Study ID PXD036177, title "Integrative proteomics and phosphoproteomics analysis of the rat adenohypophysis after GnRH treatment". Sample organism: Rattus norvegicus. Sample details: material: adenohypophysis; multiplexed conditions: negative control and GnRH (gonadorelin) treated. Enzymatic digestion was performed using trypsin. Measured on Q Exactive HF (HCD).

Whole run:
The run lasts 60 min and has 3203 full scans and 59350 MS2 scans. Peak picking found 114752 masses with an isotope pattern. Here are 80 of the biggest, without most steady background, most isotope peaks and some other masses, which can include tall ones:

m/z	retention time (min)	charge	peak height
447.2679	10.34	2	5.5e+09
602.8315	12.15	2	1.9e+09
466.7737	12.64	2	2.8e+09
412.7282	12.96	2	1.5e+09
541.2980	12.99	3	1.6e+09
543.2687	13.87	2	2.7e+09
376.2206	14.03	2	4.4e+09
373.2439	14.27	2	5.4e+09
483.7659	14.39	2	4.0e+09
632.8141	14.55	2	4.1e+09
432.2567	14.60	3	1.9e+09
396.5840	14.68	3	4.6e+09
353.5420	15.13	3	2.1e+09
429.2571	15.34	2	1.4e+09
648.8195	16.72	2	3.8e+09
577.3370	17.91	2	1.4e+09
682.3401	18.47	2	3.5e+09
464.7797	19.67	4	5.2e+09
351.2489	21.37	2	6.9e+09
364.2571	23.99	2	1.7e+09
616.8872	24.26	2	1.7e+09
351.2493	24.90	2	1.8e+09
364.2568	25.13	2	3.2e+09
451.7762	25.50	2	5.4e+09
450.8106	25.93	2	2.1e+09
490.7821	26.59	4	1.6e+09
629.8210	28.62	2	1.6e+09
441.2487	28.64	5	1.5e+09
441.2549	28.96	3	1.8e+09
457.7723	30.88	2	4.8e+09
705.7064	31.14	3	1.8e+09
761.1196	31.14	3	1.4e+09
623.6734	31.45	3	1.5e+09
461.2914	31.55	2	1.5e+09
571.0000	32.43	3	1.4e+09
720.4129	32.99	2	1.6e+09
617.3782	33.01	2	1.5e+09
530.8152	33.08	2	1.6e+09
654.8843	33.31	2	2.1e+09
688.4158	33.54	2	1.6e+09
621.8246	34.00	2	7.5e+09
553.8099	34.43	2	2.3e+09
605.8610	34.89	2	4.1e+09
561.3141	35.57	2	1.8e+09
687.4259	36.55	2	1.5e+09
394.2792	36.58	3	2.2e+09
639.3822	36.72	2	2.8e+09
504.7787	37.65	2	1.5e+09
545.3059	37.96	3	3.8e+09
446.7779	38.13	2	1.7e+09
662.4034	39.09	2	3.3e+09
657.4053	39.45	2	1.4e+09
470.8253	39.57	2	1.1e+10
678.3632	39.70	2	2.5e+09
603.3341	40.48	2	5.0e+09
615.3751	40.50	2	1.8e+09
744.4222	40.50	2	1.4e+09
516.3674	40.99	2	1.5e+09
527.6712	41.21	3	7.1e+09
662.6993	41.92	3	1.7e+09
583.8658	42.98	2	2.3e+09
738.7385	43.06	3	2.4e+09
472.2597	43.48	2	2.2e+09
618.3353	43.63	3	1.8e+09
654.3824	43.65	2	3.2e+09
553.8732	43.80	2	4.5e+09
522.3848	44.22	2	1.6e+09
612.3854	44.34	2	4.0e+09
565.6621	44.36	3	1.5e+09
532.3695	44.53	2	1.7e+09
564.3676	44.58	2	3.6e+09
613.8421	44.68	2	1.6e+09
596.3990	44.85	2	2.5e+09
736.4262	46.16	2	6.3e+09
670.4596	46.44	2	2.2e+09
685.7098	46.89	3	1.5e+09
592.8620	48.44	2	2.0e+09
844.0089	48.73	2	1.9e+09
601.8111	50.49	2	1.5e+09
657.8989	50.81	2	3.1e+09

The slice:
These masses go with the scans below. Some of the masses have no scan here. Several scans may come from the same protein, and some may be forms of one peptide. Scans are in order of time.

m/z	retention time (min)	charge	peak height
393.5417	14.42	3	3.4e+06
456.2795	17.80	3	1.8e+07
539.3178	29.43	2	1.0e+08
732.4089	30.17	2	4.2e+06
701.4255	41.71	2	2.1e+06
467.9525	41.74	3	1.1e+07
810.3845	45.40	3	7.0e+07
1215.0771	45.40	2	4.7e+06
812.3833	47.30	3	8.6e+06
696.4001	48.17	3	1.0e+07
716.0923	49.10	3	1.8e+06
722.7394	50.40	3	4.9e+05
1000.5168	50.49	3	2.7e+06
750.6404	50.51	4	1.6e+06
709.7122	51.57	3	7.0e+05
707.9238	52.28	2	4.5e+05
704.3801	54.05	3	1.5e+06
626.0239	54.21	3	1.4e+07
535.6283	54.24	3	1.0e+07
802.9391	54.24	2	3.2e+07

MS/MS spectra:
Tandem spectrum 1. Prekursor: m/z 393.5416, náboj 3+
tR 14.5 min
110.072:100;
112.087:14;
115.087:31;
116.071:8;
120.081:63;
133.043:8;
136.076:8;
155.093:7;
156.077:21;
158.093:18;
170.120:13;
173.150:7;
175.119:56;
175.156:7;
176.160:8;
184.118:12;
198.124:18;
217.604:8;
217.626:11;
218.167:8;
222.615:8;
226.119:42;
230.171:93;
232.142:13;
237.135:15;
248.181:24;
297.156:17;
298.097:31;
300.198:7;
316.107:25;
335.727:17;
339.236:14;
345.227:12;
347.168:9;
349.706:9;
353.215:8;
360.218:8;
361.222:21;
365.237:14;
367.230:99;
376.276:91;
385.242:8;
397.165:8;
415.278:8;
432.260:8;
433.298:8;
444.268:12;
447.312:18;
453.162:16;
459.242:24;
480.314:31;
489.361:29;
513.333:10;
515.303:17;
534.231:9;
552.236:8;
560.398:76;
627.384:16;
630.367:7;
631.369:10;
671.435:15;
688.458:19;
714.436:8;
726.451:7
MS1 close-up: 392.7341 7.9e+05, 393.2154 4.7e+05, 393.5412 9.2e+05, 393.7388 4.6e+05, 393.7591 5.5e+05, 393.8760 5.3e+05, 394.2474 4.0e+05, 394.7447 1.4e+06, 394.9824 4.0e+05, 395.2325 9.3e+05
Candidate sequences:
- [+229.1629]-HLFVHC[+57.0215]H: 99%
Fragment ions: 110.07 = imm H, 120.08 = imm F, 133.04 = imm C(cam), 156.08 = y1+, 184.12 = b1++, 230.17 = cleaved tag, 298.10 = y2-H2O+, 316.11 = y2+, 339.24 = a1+, 367.23 = b1+, 397.17 = int(VHC[+57.0215]), 432.26 = b5++, 453.16 = y3+, 480.31 = b2+, 552.24 = y4+, 627.38 = b3+, 726.45 = b4+

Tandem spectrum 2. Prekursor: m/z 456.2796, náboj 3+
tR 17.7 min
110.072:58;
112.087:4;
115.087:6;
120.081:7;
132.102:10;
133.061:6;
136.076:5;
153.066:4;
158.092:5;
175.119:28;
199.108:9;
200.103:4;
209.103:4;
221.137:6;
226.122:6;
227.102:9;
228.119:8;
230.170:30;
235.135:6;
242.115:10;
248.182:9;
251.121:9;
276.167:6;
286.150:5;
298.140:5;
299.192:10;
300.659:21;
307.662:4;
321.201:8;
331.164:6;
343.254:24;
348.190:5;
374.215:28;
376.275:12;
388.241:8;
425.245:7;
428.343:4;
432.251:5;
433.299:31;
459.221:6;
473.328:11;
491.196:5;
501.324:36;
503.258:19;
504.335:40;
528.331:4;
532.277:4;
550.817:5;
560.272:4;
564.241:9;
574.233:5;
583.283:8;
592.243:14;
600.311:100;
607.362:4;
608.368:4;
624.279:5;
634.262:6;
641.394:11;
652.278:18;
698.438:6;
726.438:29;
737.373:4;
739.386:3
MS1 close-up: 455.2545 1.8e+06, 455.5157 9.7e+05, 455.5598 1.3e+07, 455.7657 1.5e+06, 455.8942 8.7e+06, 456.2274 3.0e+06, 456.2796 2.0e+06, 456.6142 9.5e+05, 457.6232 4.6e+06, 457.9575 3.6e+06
Candidate sequences:
- [+229.1629]-ASLPQHAGK[+229.1629]: 99%
Fragment ions: 110.07 = imm H, 230.17 = cleaved tag, 321.20 = y4++, 376.28 = y1+, 388.24 = b2+, 425.25 = y6-NH3++, 432.25 = b6++, 433.30 = y2+, 473.33 = a3+, 501.32 = b3+, 504.34 = y3+, 641.39 = y4+, 698.44 = a5+, 726.44 = b5+

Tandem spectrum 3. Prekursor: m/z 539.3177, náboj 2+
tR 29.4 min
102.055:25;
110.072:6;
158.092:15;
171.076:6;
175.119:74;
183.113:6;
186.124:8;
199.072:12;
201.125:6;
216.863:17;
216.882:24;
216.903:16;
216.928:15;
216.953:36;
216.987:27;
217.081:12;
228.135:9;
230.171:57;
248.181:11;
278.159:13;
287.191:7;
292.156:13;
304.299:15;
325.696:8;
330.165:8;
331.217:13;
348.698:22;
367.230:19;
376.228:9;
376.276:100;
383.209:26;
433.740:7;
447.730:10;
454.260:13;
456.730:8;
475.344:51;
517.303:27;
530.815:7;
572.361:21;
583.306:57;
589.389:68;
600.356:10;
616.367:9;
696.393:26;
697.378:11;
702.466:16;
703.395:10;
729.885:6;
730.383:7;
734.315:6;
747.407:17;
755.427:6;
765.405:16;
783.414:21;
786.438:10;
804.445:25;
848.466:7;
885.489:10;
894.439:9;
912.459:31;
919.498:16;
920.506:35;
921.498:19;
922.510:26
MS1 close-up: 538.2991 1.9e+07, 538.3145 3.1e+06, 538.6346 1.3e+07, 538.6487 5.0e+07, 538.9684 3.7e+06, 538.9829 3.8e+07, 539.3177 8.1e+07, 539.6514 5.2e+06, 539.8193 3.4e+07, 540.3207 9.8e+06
Candidate sequences:
- [+229.1629]-TWVSTVR: 95%
Fragment ions: 158.09 = y1-NH3+, 175.12 = y1+, 230.17 = cleaved tag, 331.22 = b1+, 517.30 = b2+, 616.37 = b3+, 703.40 = b4+, 730.38 = y6-NH3+, 747.41 = y6+, 786.44 = b5-H2O+, 804.45 = b5+, 885.49 = b6-H2O+

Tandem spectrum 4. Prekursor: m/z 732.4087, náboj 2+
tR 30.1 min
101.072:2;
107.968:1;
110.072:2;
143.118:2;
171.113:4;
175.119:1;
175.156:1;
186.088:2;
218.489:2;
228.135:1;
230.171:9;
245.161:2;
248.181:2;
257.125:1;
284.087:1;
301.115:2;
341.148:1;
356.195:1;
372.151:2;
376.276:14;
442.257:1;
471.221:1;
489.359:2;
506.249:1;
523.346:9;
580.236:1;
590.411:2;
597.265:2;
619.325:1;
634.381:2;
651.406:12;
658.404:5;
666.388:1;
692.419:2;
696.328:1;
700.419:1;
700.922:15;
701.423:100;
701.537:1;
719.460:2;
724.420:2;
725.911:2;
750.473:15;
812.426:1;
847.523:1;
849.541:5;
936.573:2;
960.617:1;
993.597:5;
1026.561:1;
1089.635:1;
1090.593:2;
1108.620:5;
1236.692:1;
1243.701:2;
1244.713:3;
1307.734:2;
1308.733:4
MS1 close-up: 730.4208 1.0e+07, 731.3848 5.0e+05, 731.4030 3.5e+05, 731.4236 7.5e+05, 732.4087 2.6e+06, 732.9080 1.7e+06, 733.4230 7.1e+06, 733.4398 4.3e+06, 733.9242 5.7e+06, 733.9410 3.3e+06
Candidate sequences:
- VAGQDGSVVQFK[+229.1629]: 99%
Fragment ions: 101.07 = imm Q, 143.12 = a2+, 171.11 = b2+, 228.14 = b3+, 230.17 = cleaved tag, 257.13 = int(AGQ), 301.12 = int(GQD), 356.20 = b4+, 372.15 = int(AGQD), 376.28 = y1+, 471.22 = b5+, 523.35 = y2+, 597.27 = b7-H2O+, 634.38 = y3-NH3+, 651.41 = y3+, 696.33 = b8-H2O+, 750.47 = y4+, 849.54 = y5+, 936.57 = y6+, 993.60 = y7+, 1108.62 = y8+, 1236.69 = y9+

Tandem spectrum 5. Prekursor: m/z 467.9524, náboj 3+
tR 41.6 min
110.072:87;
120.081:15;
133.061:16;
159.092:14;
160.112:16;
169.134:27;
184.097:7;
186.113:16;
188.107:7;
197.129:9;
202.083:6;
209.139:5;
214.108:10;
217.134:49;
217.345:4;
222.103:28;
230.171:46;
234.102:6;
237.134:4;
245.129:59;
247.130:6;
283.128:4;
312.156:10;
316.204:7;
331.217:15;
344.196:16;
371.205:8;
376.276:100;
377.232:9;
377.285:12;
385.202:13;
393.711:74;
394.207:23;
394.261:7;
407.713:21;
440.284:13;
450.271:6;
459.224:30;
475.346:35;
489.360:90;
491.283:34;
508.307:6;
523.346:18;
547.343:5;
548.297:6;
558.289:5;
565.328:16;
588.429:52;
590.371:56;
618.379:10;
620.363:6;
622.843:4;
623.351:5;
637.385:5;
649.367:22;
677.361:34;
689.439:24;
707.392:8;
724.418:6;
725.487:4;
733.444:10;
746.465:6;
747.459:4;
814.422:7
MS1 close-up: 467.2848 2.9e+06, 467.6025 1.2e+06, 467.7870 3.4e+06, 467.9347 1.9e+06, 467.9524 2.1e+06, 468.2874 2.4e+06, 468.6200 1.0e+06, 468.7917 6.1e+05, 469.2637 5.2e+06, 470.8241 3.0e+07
Candidate sequences:
- [+229.1629]-FNWHVIK[+229.1629]: 99%
Fragment ions: 110.07 = imm H, 120.08 = imm F, 159.09 = imm W, 230.17 = cleaved tag, 376.28 = y1+, 407.71 = b4++, 489.36 = y2+, 491.28 = b2+, 588.43 = y3+, 649.37 = a3+, 677.36 = b3+, 725.49 = y4+, 814.42 = b4+

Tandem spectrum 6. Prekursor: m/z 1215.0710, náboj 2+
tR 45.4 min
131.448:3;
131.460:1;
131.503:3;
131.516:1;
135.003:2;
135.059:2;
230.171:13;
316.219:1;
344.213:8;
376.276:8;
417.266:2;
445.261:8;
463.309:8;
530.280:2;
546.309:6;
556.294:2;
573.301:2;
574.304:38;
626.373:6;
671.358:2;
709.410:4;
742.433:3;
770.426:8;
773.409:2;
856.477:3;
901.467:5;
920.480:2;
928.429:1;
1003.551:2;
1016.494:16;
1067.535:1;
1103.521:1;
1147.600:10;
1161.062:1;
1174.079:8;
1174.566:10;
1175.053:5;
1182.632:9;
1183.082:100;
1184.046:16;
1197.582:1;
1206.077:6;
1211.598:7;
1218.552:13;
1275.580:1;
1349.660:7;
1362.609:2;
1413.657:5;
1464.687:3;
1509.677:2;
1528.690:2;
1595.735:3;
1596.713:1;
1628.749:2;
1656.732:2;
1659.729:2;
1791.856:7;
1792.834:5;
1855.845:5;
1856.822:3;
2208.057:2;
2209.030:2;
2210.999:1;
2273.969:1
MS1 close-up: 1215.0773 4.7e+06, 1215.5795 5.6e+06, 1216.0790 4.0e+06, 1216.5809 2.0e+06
Candidate sequences:
- [+229.1629]-NTEPVMDSDGSFFM[+15.9949]YSK[+229.1629]: 90%
Fragment ions: 230.17 = cleaved tag, 316.22 = a1+, 344.21 = b1+, 376.28 = y1+, 417.27 = a2+, 445.26 = b2+, 463.31 = y2+, 546.31 = a3+, 556.29 = b3-H2O+, 574.30 = b3+, 626.37 = y3+, 671.36 = b4+, 709.41 = y4-CH4SO+, 742.43 = a5+, 770.43 = b5+, 773.41 = y4+, 856.48 = y5-CH4SO+, 901.47 = b6+, 920.48 = y5+, 928.43 = y14++, 1003.55 = y6-CH4SO+, 1016.49 = b7+, 1067.54 = y6+, 1103.52 = b8+, 1147.60 = y8-CH4SO+, 1183.08 = precursor-CH4SO++, 1206.08 = precursor-H2O++, 1211.60 = y8+, 1218.55 = b9+, 1275.58 = b10+, 1349.66 = y10-CH4SO+, 1362.61 = b11+, 1413.66 = y10+, 1464.69 = y11-CH4SO+, 1509.68 = b12+, 1528.69 = y11+, 1595.74 = y12-CH4SO+, 1628.75 = a13+, 1656.73 = b13+, 1659.73 = y12+, 1791.86 = y14-CH4SO+, 1855.85 = y14+

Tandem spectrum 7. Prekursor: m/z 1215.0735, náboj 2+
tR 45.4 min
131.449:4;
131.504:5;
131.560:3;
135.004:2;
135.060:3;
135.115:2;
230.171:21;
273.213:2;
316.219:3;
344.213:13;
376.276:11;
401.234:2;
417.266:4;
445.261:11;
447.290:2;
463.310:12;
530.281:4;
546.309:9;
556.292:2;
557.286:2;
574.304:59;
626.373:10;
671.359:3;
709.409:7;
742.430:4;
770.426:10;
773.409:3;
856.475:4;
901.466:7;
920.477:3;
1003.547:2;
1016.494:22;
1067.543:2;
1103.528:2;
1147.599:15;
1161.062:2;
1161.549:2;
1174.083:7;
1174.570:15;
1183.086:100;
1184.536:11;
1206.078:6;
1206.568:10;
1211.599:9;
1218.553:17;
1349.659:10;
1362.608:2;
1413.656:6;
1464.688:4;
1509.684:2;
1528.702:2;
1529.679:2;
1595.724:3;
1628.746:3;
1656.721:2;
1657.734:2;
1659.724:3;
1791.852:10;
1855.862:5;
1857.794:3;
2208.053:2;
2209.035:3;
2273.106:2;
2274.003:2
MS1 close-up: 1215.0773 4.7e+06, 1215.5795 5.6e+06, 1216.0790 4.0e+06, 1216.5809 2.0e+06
The same precursor as scan 6 and at about the same time. Recurring here: that scan's y3+, y4+, y5+, y6+, y8+, y10+, y12+ and y14+.
Candidate sequences:
- [+229.1629]-NTEPVMDSDGSFFM[+15.9949]YSK[+229.1629]: 99%
Fragment ions: 230.17 = cleaved tag, 316.22 = a1+, 344.21 = b1+, 376.28 = y1+, 417.27 = a2+, 445.26 = b2+, 463.31 = y2+, 546.31 = a3+, 556.29 = b3-H2O+, 574.30 = b3+, 626.37 = y3+, 671.36 = b4+, 709.41 = y4-CH4SO+, 742.43 = a5+, 770.43 = b5+, 773.41 = y4+, 856.48 = y5-CH4SO+, 901.47 = b6+, 920.48 = y5+, 1003.55 = y6-CH4SO+, 1016.49 = b7+, 1067.54 = y6+, 1103.53 = b8+, 1147.60 = y8-CH4SO+, 1206.08 = precursor-H2O++, 1206.57 = precursor-NH3++, 1211.60 = y8+, 1218.55 = b9+, 1349.66 = y10-CH4SO+, 1362.61 = b11+, 1413.66 = y10+, 1464.69 = y11-CH4SO+, 1509.68 = b12+, 1595.72 = y12-CH4SO+, 1659.72 = y12+, 1791.85 = y14-CH4SO+, 1855.86 = y14+

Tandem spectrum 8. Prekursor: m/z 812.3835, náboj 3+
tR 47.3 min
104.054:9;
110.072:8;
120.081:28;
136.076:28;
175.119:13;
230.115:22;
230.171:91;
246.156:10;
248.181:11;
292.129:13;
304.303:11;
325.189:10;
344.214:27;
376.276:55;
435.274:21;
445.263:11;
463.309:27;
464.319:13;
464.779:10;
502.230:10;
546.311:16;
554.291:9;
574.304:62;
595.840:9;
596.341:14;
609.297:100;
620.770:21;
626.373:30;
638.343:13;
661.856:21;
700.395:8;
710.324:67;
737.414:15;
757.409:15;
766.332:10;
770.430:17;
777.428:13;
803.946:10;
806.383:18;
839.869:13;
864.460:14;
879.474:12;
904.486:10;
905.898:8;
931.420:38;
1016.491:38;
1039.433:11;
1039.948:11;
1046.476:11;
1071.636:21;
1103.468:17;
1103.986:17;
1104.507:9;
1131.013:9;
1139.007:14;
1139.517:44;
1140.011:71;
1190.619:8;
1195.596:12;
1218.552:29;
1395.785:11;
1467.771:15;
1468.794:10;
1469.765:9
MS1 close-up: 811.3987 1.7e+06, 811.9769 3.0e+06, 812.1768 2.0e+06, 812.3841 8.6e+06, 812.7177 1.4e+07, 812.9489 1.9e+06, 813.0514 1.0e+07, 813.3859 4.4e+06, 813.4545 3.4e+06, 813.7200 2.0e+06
Against scan 7, the neutral mass is about 6.00 Da heavier. Recurring here: scan 7's b1+, b2+, b3+, b5+, b7+, y1+, y2+ and y3+.
Candidate sequences:
- [+229.1629]-NTEPVMDSDGSFFMYSK[+229.1629] with a sodium ion in place of a proton (+21.982 Da); the site is not settled: 90%
Fragment ions: 104.05 = imm M, 120.08 = imm F, 136.08 = imm Y, 230.17 = cleaved tag, 292.13 = int(GSF), 344.21 = b1+, 376.28 = y1+, 445.26 = b2+, 463.31 = y2+, 546.31 = a3+, 574.30 = b3+, 626.37 = y3+, 710.32 = y10++, 757.41 = y4+, 770.43 = b5+, 806.38 = precursor-H2O+++, 904.49 = y5+, 931.42 = y14++, 1016.49 = b7+, 1046.48 = y16++, 1195.60 = y8+

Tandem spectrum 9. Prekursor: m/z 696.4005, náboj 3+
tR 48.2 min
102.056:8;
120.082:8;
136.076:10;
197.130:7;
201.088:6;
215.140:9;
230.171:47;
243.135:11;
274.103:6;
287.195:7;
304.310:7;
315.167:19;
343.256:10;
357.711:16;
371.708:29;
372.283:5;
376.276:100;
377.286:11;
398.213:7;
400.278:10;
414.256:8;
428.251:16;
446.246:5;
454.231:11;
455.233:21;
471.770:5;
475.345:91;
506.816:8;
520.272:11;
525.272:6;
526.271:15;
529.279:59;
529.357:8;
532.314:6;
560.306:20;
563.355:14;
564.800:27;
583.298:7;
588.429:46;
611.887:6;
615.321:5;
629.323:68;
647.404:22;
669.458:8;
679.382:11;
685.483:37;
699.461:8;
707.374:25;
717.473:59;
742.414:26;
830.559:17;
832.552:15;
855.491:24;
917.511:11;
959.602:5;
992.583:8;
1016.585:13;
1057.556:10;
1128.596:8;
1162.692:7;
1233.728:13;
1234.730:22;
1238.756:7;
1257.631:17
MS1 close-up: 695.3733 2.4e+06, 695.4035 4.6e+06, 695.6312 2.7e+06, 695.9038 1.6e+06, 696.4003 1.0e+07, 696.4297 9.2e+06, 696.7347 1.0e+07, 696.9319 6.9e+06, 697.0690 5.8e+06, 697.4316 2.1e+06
Candidate sequences:
- [+229.1629]-FHDIISDAEIEIVK[+229.1629]: 99%
Fragment ions: 102.06 = imm E, 120.08 = imm F, 201.09 = int(AE), 215.14 = int(EI-CO), 230.17 = cleaved tag, 243.14 = int(EI), 274.10 = int(SDA), 315.17 = b3++, 371.71 = b4++, 376.28 = y1+, 428.25 = b5++, 471.77 = b6++, 475.35 = y2+, 506.82 = y7-H2O++, 520.27 = b7-H2O++, 529.28 = b7++, 564.80 = b8++, 588.43 = y3+, 629.32 = b3+, 699.46 = y4-H2O+, 717.47 = y4+, 742.41 = b4+, 830.56 = y5+, 855.49 = b5+, 959.60 = y6+, 1057.56 = b7+, 1128.60 = b8+, 1257.63 = b9+
Likely also present: [+229.1629]-GLC[+57.0215]FPLVK[+229.1629] [z=2] - 400.28 = b2+, 560.31 = b3+, 685.48 = y4+, 707.37 = b4+, 832.55 = y5+, 917.51 = b6+, 992.58 = y6+, 1016.59 = b7+

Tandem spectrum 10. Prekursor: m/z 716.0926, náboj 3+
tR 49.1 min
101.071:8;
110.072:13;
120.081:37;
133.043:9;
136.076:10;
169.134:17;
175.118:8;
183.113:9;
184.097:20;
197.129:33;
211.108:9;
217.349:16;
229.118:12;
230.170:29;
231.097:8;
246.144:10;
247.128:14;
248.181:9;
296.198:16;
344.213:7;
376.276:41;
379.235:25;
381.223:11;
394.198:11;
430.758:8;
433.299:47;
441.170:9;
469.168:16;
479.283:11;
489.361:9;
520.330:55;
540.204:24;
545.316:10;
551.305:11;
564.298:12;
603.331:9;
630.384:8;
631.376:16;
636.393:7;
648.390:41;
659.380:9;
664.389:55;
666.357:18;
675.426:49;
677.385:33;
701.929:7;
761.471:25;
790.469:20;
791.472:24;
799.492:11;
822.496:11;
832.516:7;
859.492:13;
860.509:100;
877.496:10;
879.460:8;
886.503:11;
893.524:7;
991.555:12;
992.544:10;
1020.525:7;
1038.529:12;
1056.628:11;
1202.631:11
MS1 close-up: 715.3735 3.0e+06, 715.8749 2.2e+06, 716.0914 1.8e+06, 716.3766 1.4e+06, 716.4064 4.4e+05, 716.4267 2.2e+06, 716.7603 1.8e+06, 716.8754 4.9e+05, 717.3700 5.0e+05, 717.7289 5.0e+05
Candidate sequences:
- [+229.1629]-GTYIPVPVVTELQSGK[+229.1629]: 99%
Fragment ions: 101.07 = imm Q, 136.08 = imm Y, 230.17 = cleaved tag, 296.20 = int(VPV), 376.28 = y1+, 433.30 = y2+, 520.33 = y3+, 551.31 = b3+, 630.38 = y4-H2O+, 636.39 = a4+, 648.39 = y4+, 664.39 = b4+, 761.47 = y5+, 832.52 = a6+, 860.51 = b6+, 991.56 = y7+, 1056.63 = b8+

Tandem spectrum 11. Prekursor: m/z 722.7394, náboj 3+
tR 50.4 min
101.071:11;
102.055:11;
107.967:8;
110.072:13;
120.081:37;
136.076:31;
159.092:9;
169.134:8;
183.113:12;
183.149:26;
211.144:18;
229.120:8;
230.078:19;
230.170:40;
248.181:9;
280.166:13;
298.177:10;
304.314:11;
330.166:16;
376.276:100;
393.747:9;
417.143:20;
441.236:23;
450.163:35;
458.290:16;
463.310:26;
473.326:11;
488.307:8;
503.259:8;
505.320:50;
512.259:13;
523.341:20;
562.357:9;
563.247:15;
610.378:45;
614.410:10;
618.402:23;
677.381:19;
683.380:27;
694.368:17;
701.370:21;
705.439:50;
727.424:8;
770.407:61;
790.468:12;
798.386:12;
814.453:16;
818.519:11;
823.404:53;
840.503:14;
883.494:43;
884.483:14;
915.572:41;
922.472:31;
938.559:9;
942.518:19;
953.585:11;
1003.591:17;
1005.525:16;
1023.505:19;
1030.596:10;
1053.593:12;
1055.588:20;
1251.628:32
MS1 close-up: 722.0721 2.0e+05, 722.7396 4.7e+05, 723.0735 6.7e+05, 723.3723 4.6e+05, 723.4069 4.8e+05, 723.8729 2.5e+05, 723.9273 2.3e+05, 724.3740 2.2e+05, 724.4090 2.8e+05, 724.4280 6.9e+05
Candidate sequences:
- [+229.1629]-TESFEVTLDPLSLEK[+229.1629]: 99%
Fragment ions: 102.06 = imm E, 120.08 = imm F, 230.17 = cleaved tag, 280.17 = int(PLS-H2O), 298.18 = int(PLS), 330.17 = int(EVT), 376.28 = y1+, 458.29 = y6++, 505.32 = y2+, 618.40 = y3+, 694.37 = b4+, 705.44 = y4+, 818.52 = y5+, 823.40 = b5+, 915.57 = y6+, 922.47 = b6+, 1030.60 = y7+, 1251.63 = b9+

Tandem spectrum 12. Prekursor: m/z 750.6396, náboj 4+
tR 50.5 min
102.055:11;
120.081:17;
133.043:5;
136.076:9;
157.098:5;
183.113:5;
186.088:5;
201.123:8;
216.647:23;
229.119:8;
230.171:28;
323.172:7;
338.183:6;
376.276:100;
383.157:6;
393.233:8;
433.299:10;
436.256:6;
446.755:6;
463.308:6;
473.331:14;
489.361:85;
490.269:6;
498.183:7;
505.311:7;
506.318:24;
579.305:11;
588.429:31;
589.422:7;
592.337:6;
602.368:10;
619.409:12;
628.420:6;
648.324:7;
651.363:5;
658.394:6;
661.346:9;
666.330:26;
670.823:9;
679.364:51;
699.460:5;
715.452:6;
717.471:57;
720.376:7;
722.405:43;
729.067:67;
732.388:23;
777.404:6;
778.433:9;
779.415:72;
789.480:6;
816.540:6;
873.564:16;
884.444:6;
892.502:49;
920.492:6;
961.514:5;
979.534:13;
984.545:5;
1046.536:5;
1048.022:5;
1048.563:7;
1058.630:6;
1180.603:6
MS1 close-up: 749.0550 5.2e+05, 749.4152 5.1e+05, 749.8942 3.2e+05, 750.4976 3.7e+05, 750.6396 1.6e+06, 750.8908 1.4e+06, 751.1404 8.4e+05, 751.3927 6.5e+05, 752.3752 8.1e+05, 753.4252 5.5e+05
Candidate sequences:
- [+229.1629]-SFDSLISSNC[+57.0215]TEELENAGVEVLK[+229.1629]: 99%
Fragment ions: 102.06 = imm E, 120.08 = imm F, 133.04 = imm C(cam), 157.10 = int(GV), 183.11 = int(SL-H2O), 186.09 = int(NA), 201.12 = int(SL), 229.12 = int(VE), 230.17 = cleaved tag, 376.28 = y1+, 489.36 = y2+, 588.43 = y3+, 648.32 = b4-H2O+, 666.33 = b4+, 699.46 = y4-H2O+, 717.47 = y4+, 779.42 = b5+, 816.54 = y5+, 873.56 = y6+, 892.50 = b6+, 961.51 = b7-H2O+, 979.53 = b7+, 1180.60 = b9+

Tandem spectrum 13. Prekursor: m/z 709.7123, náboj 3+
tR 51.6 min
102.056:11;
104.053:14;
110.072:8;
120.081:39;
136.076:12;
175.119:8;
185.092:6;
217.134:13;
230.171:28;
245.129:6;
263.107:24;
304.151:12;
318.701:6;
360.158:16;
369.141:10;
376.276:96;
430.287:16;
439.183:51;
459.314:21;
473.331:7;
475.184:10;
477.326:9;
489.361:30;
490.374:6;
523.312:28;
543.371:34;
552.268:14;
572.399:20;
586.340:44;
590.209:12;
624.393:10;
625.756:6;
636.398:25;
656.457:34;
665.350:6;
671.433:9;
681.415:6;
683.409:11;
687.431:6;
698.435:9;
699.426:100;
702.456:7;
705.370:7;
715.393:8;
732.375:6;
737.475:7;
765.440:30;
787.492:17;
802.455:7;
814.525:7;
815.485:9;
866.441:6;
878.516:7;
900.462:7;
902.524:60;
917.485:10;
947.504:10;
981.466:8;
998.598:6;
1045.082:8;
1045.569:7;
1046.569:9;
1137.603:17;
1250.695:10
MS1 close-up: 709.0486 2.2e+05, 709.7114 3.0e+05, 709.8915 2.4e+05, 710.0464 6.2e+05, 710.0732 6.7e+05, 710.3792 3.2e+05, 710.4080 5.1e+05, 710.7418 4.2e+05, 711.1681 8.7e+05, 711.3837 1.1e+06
Candidate sequences:
- [+229.1629]-TVILMDPFDDDLM[+15.9949]K[+229.1629]: 99%
Fragment ions: 104.05 = imm M, 120.08 = imm F, 230.17 = cleaved tag, 318.70 = y3++, 360.16 = int(LMD), 376.28 = y1+, 430.29 = b2+, 459.31 = y2-CH4SO+, 475.18 = int(DPFD), 523.31 = y2+, 543.37 = b3+, 572.40 = y3-CH4SO+, 590.21 = int(PFDDD), 636.40 = y3+, 656.46 = b4+, 787.49 = b5+, 802.46 = y5-CH4SO+, 902.52 = b6+, 917.49 = y6-CH4SO+

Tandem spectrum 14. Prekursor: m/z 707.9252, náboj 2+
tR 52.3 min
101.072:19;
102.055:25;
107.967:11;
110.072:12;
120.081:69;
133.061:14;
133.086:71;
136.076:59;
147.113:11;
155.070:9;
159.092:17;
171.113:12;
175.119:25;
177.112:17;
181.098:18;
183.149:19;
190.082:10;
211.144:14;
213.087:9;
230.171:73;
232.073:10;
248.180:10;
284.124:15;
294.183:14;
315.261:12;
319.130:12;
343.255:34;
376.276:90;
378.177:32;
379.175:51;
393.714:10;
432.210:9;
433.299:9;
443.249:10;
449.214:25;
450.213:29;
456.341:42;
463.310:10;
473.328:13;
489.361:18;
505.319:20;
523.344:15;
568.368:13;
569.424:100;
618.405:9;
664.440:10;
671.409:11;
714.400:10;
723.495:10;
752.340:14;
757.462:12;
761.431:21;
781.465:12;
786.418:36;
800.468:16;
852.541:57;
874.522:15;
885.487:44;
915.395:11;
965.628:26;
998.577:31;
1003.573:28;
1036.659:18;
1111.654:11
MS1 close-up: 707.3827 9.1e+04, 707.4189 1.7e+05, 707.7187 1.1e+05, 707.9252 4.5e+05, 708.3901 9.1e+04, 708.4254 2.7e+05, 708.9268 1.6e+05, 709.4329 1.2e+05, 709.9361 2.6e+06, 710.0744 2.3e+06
Candidate sequences: unidentified

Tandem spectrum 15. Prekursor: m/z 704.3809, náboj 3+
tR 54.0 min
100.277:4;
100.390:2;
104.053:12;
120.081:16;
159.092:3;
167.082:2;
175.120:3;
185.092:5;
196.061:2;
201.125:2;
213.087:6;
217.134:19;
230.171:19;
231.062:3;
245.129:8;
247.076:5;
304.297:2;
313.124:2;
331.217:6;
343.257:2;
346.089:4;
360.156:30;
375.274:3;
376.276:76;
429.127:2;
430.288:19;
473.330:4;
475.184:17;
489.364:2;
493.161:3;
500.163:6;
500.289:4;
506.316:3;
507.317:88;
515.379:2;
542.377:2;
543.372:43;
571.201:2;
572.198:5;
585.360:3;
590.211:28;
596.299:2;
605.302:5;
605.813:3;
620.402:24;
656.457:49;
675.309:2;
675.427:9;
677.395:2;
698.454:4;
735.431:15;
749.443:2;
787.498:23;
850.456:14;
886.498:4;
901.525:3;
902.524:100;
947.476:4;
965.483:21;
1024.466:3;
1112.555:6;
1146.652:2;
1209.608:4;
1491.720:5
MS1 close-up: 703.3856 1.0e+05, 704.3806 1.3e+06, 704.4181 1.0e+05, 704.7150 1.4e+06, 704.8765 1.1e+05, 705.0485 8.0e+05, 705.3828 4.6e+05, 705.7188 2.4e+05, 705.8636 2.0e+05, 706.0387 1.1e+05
Relative to scan 13, this peptide measures about 15.99 Da lighter. Recurring here: scan 13's b2+, b3+, b4+, b5+, b6+ and y1+. Moved by the same mass: scan 13's y2+ to 507.32, y3+ to 620.40.
Candidate sequences:
- [+229.1629]-TVILMDPFDDDLMK[+229.1629]: 99%
Fragment ions: 104.05 = imm M, 120.08 = imm F, 185.09 = int(DP-CO), 213.09 = int(DP), 217.13 = int(PF-CO), 230.17 = cleaved tag, 231.06 = int(DD), 245.13 = int(PF), 247.08 = int(MD), 331.22 = b1+, 346.09 = int(DDD), 360.16 = int(DPF), 376.28 = y1+, 430.29 = b2+, 475.18 = int(DPFD), 493.16 = int(FDDD), 507.32 = y2+, 515.38 = a3+, 543.37 = b3+, 590.21 = int(PFDDD), 596.30 = y8-H2O++, 605.30 = y8++, 620.40 = y3+, 656.46 = b4+, 735.43 = y4+, 787.50 = b5+, 850.46 = y5+, 902.52 = b6+, 947.48 = y6-H2O+, 965.48 = y6+, 1112.56 = y7+, 1146.65 = b8+, 1209.61 = y8+, 1491.72 = b11+

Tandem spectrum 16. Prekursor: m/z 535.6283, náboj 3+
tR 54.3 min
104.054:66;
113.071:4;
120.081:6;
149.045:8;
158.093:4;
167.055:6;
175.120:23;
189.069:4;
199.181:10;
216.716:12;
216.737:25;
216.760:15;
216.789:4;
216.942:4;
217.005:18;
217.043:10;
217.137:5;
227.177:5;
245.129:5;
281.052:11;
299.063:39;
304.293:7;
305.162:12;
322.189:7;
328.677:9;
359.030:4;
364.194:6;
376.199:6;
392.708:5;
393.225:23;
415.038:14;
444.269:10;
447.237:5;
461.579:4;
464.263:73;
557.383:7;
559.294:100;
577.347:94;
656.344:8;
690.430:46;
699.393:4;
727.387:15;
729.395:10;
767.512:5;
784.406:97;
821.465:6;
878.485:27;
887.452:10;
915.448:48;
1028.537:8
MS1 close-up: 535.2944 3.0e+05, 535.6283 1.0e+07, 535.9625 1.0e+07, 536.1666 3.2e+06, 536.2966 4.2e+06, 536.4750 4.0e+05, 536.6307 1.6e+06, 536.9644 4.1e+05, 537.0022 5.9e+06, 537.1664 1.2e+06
Candidate sequences:
- [+229.1629]-VDDPAGMLLAAFR: 99%
Fragment ions: 104.05 = imm M, 120.08 = imm F, 158.09 = y1-NH3+, 175.12 = y1+, 189.07 = int(GM), 199.18 = int(LL-CO), 227.18 = int(LL), 305.16 = y2-NH3+, 322.19 = y2+, 376.20 = y3-NH3+, 393.23 = y3+, 444.27 = b2+, 447.24 = y4-NH3+, 464.26 = y4+, 559.29 = b3+, 577.35 = y5+, 656.34 = b4+, 690.43 = y6+, 699.39 = a5+, 727.39 = b5+, 784.41 = b6+, 821.47 = y7+, 878.49 = y8+, 887.45 = a7+, 915.45 = b7+, 1028.54 = b8+

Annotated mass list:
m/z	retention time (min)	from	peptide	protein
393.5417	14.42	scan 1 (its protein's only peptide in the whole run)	[+229.1629]-HLFVHC[+57.0215]H	Map3k2 (rests on one peptide)
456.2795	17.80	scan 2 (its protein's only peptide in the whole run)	[+229.1629]-ASLPQHAGK[+229.1629]	Nolc1 (rests on one peptide)
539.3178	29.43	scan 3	[+229.1629]-TWVSTVR	Tapbp
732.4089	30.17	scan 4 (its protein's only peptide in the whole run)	VAGQDGSVVQFK[+229.1629]	Sumo3 (or a close relative) (rests on one peptide)
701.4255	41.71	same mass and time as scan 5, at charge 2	[+229.1629]-FNWHVIK[+229.1629]	Gsr
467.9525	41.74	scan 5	[+229.1629]-FNWHVIK[+229.1629]	Gsr
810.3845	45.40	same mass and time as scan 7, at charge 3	[+229.1629]-NTEPVMDSDGSFFM[+15.9949]YSK[+229.1629]	Igh-1a
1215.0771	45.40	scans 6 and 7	[+229.1629]-NTEPVMDSDGSFFM[+15.9949]YSK[+229.1629]	Igh-1a
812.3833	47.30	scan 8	[+229.1629]-NTEPVMDSDGSFFMYSK[+229.1629] and a sodium ion in place of a proton (+21.982 Da), position not fixed by the fragments	Igh-1a
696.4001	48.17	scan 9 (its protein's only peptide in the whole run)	[+229.1629]-FHDIISDAEIEIVK[+229.1629]	P4ha1 (rests on one peptide)
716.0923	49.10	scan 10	[+229.1629]-GTYIPVPVVTELQSGK[+229.1629]	F13a1
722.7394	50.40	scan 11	[+229.1629]-TESFEVTLDPLSLEK[+229.1629]	F13a1
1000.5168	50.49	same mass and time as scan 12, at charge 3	[+229.1629]-SFDSLISSNC[+57.0215]TEELENAGVEVLK[+229.1629]	a variant or close relative of Gsr
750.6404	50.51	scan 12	[+229.1629]-SFDSLISSNC[+57.0215]TEELENAGVEVLK[+229.1629]	a variant or close relative of Gsr
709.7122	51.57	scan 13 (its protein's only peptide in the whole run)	[+229.1629]-TVILMDPFDDDLM[+15.9949]K[+229.1629]	Acsl5 (rests on one peptide)
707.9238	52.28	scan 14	unknown	-
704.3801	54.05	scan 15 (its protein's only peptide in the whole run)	[+229.1629]-TVILMDPFDDDLMK[+229.1629]	Acsl5 (rests on one peptide)
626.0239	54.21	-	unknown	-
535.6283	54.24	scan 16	[+229.1629]-VDDPAGMLLAAFR	Tapbp
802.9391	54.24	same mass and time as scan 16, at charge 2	[+229.1629]-VDDPAGMLLAAFR	Tapbp

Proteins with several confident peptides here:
- Scans 3 and 16: 2 peptides of TAP binding protein (Tapbp, A0ABK0LGP5). These scans cover residues 120-132 and 400-406 of its 515 residues.
- Scans 5 and 12: 2 peptides of Glutathione reductase (Gsr, P70619) or of its close relatives.
- Scans 10 and 11: 2 peptides of Coagulation factor XIII A chain (F13a1, A6J7C8). These scans cover residues 115-130 and 571-585 of its 732 residues.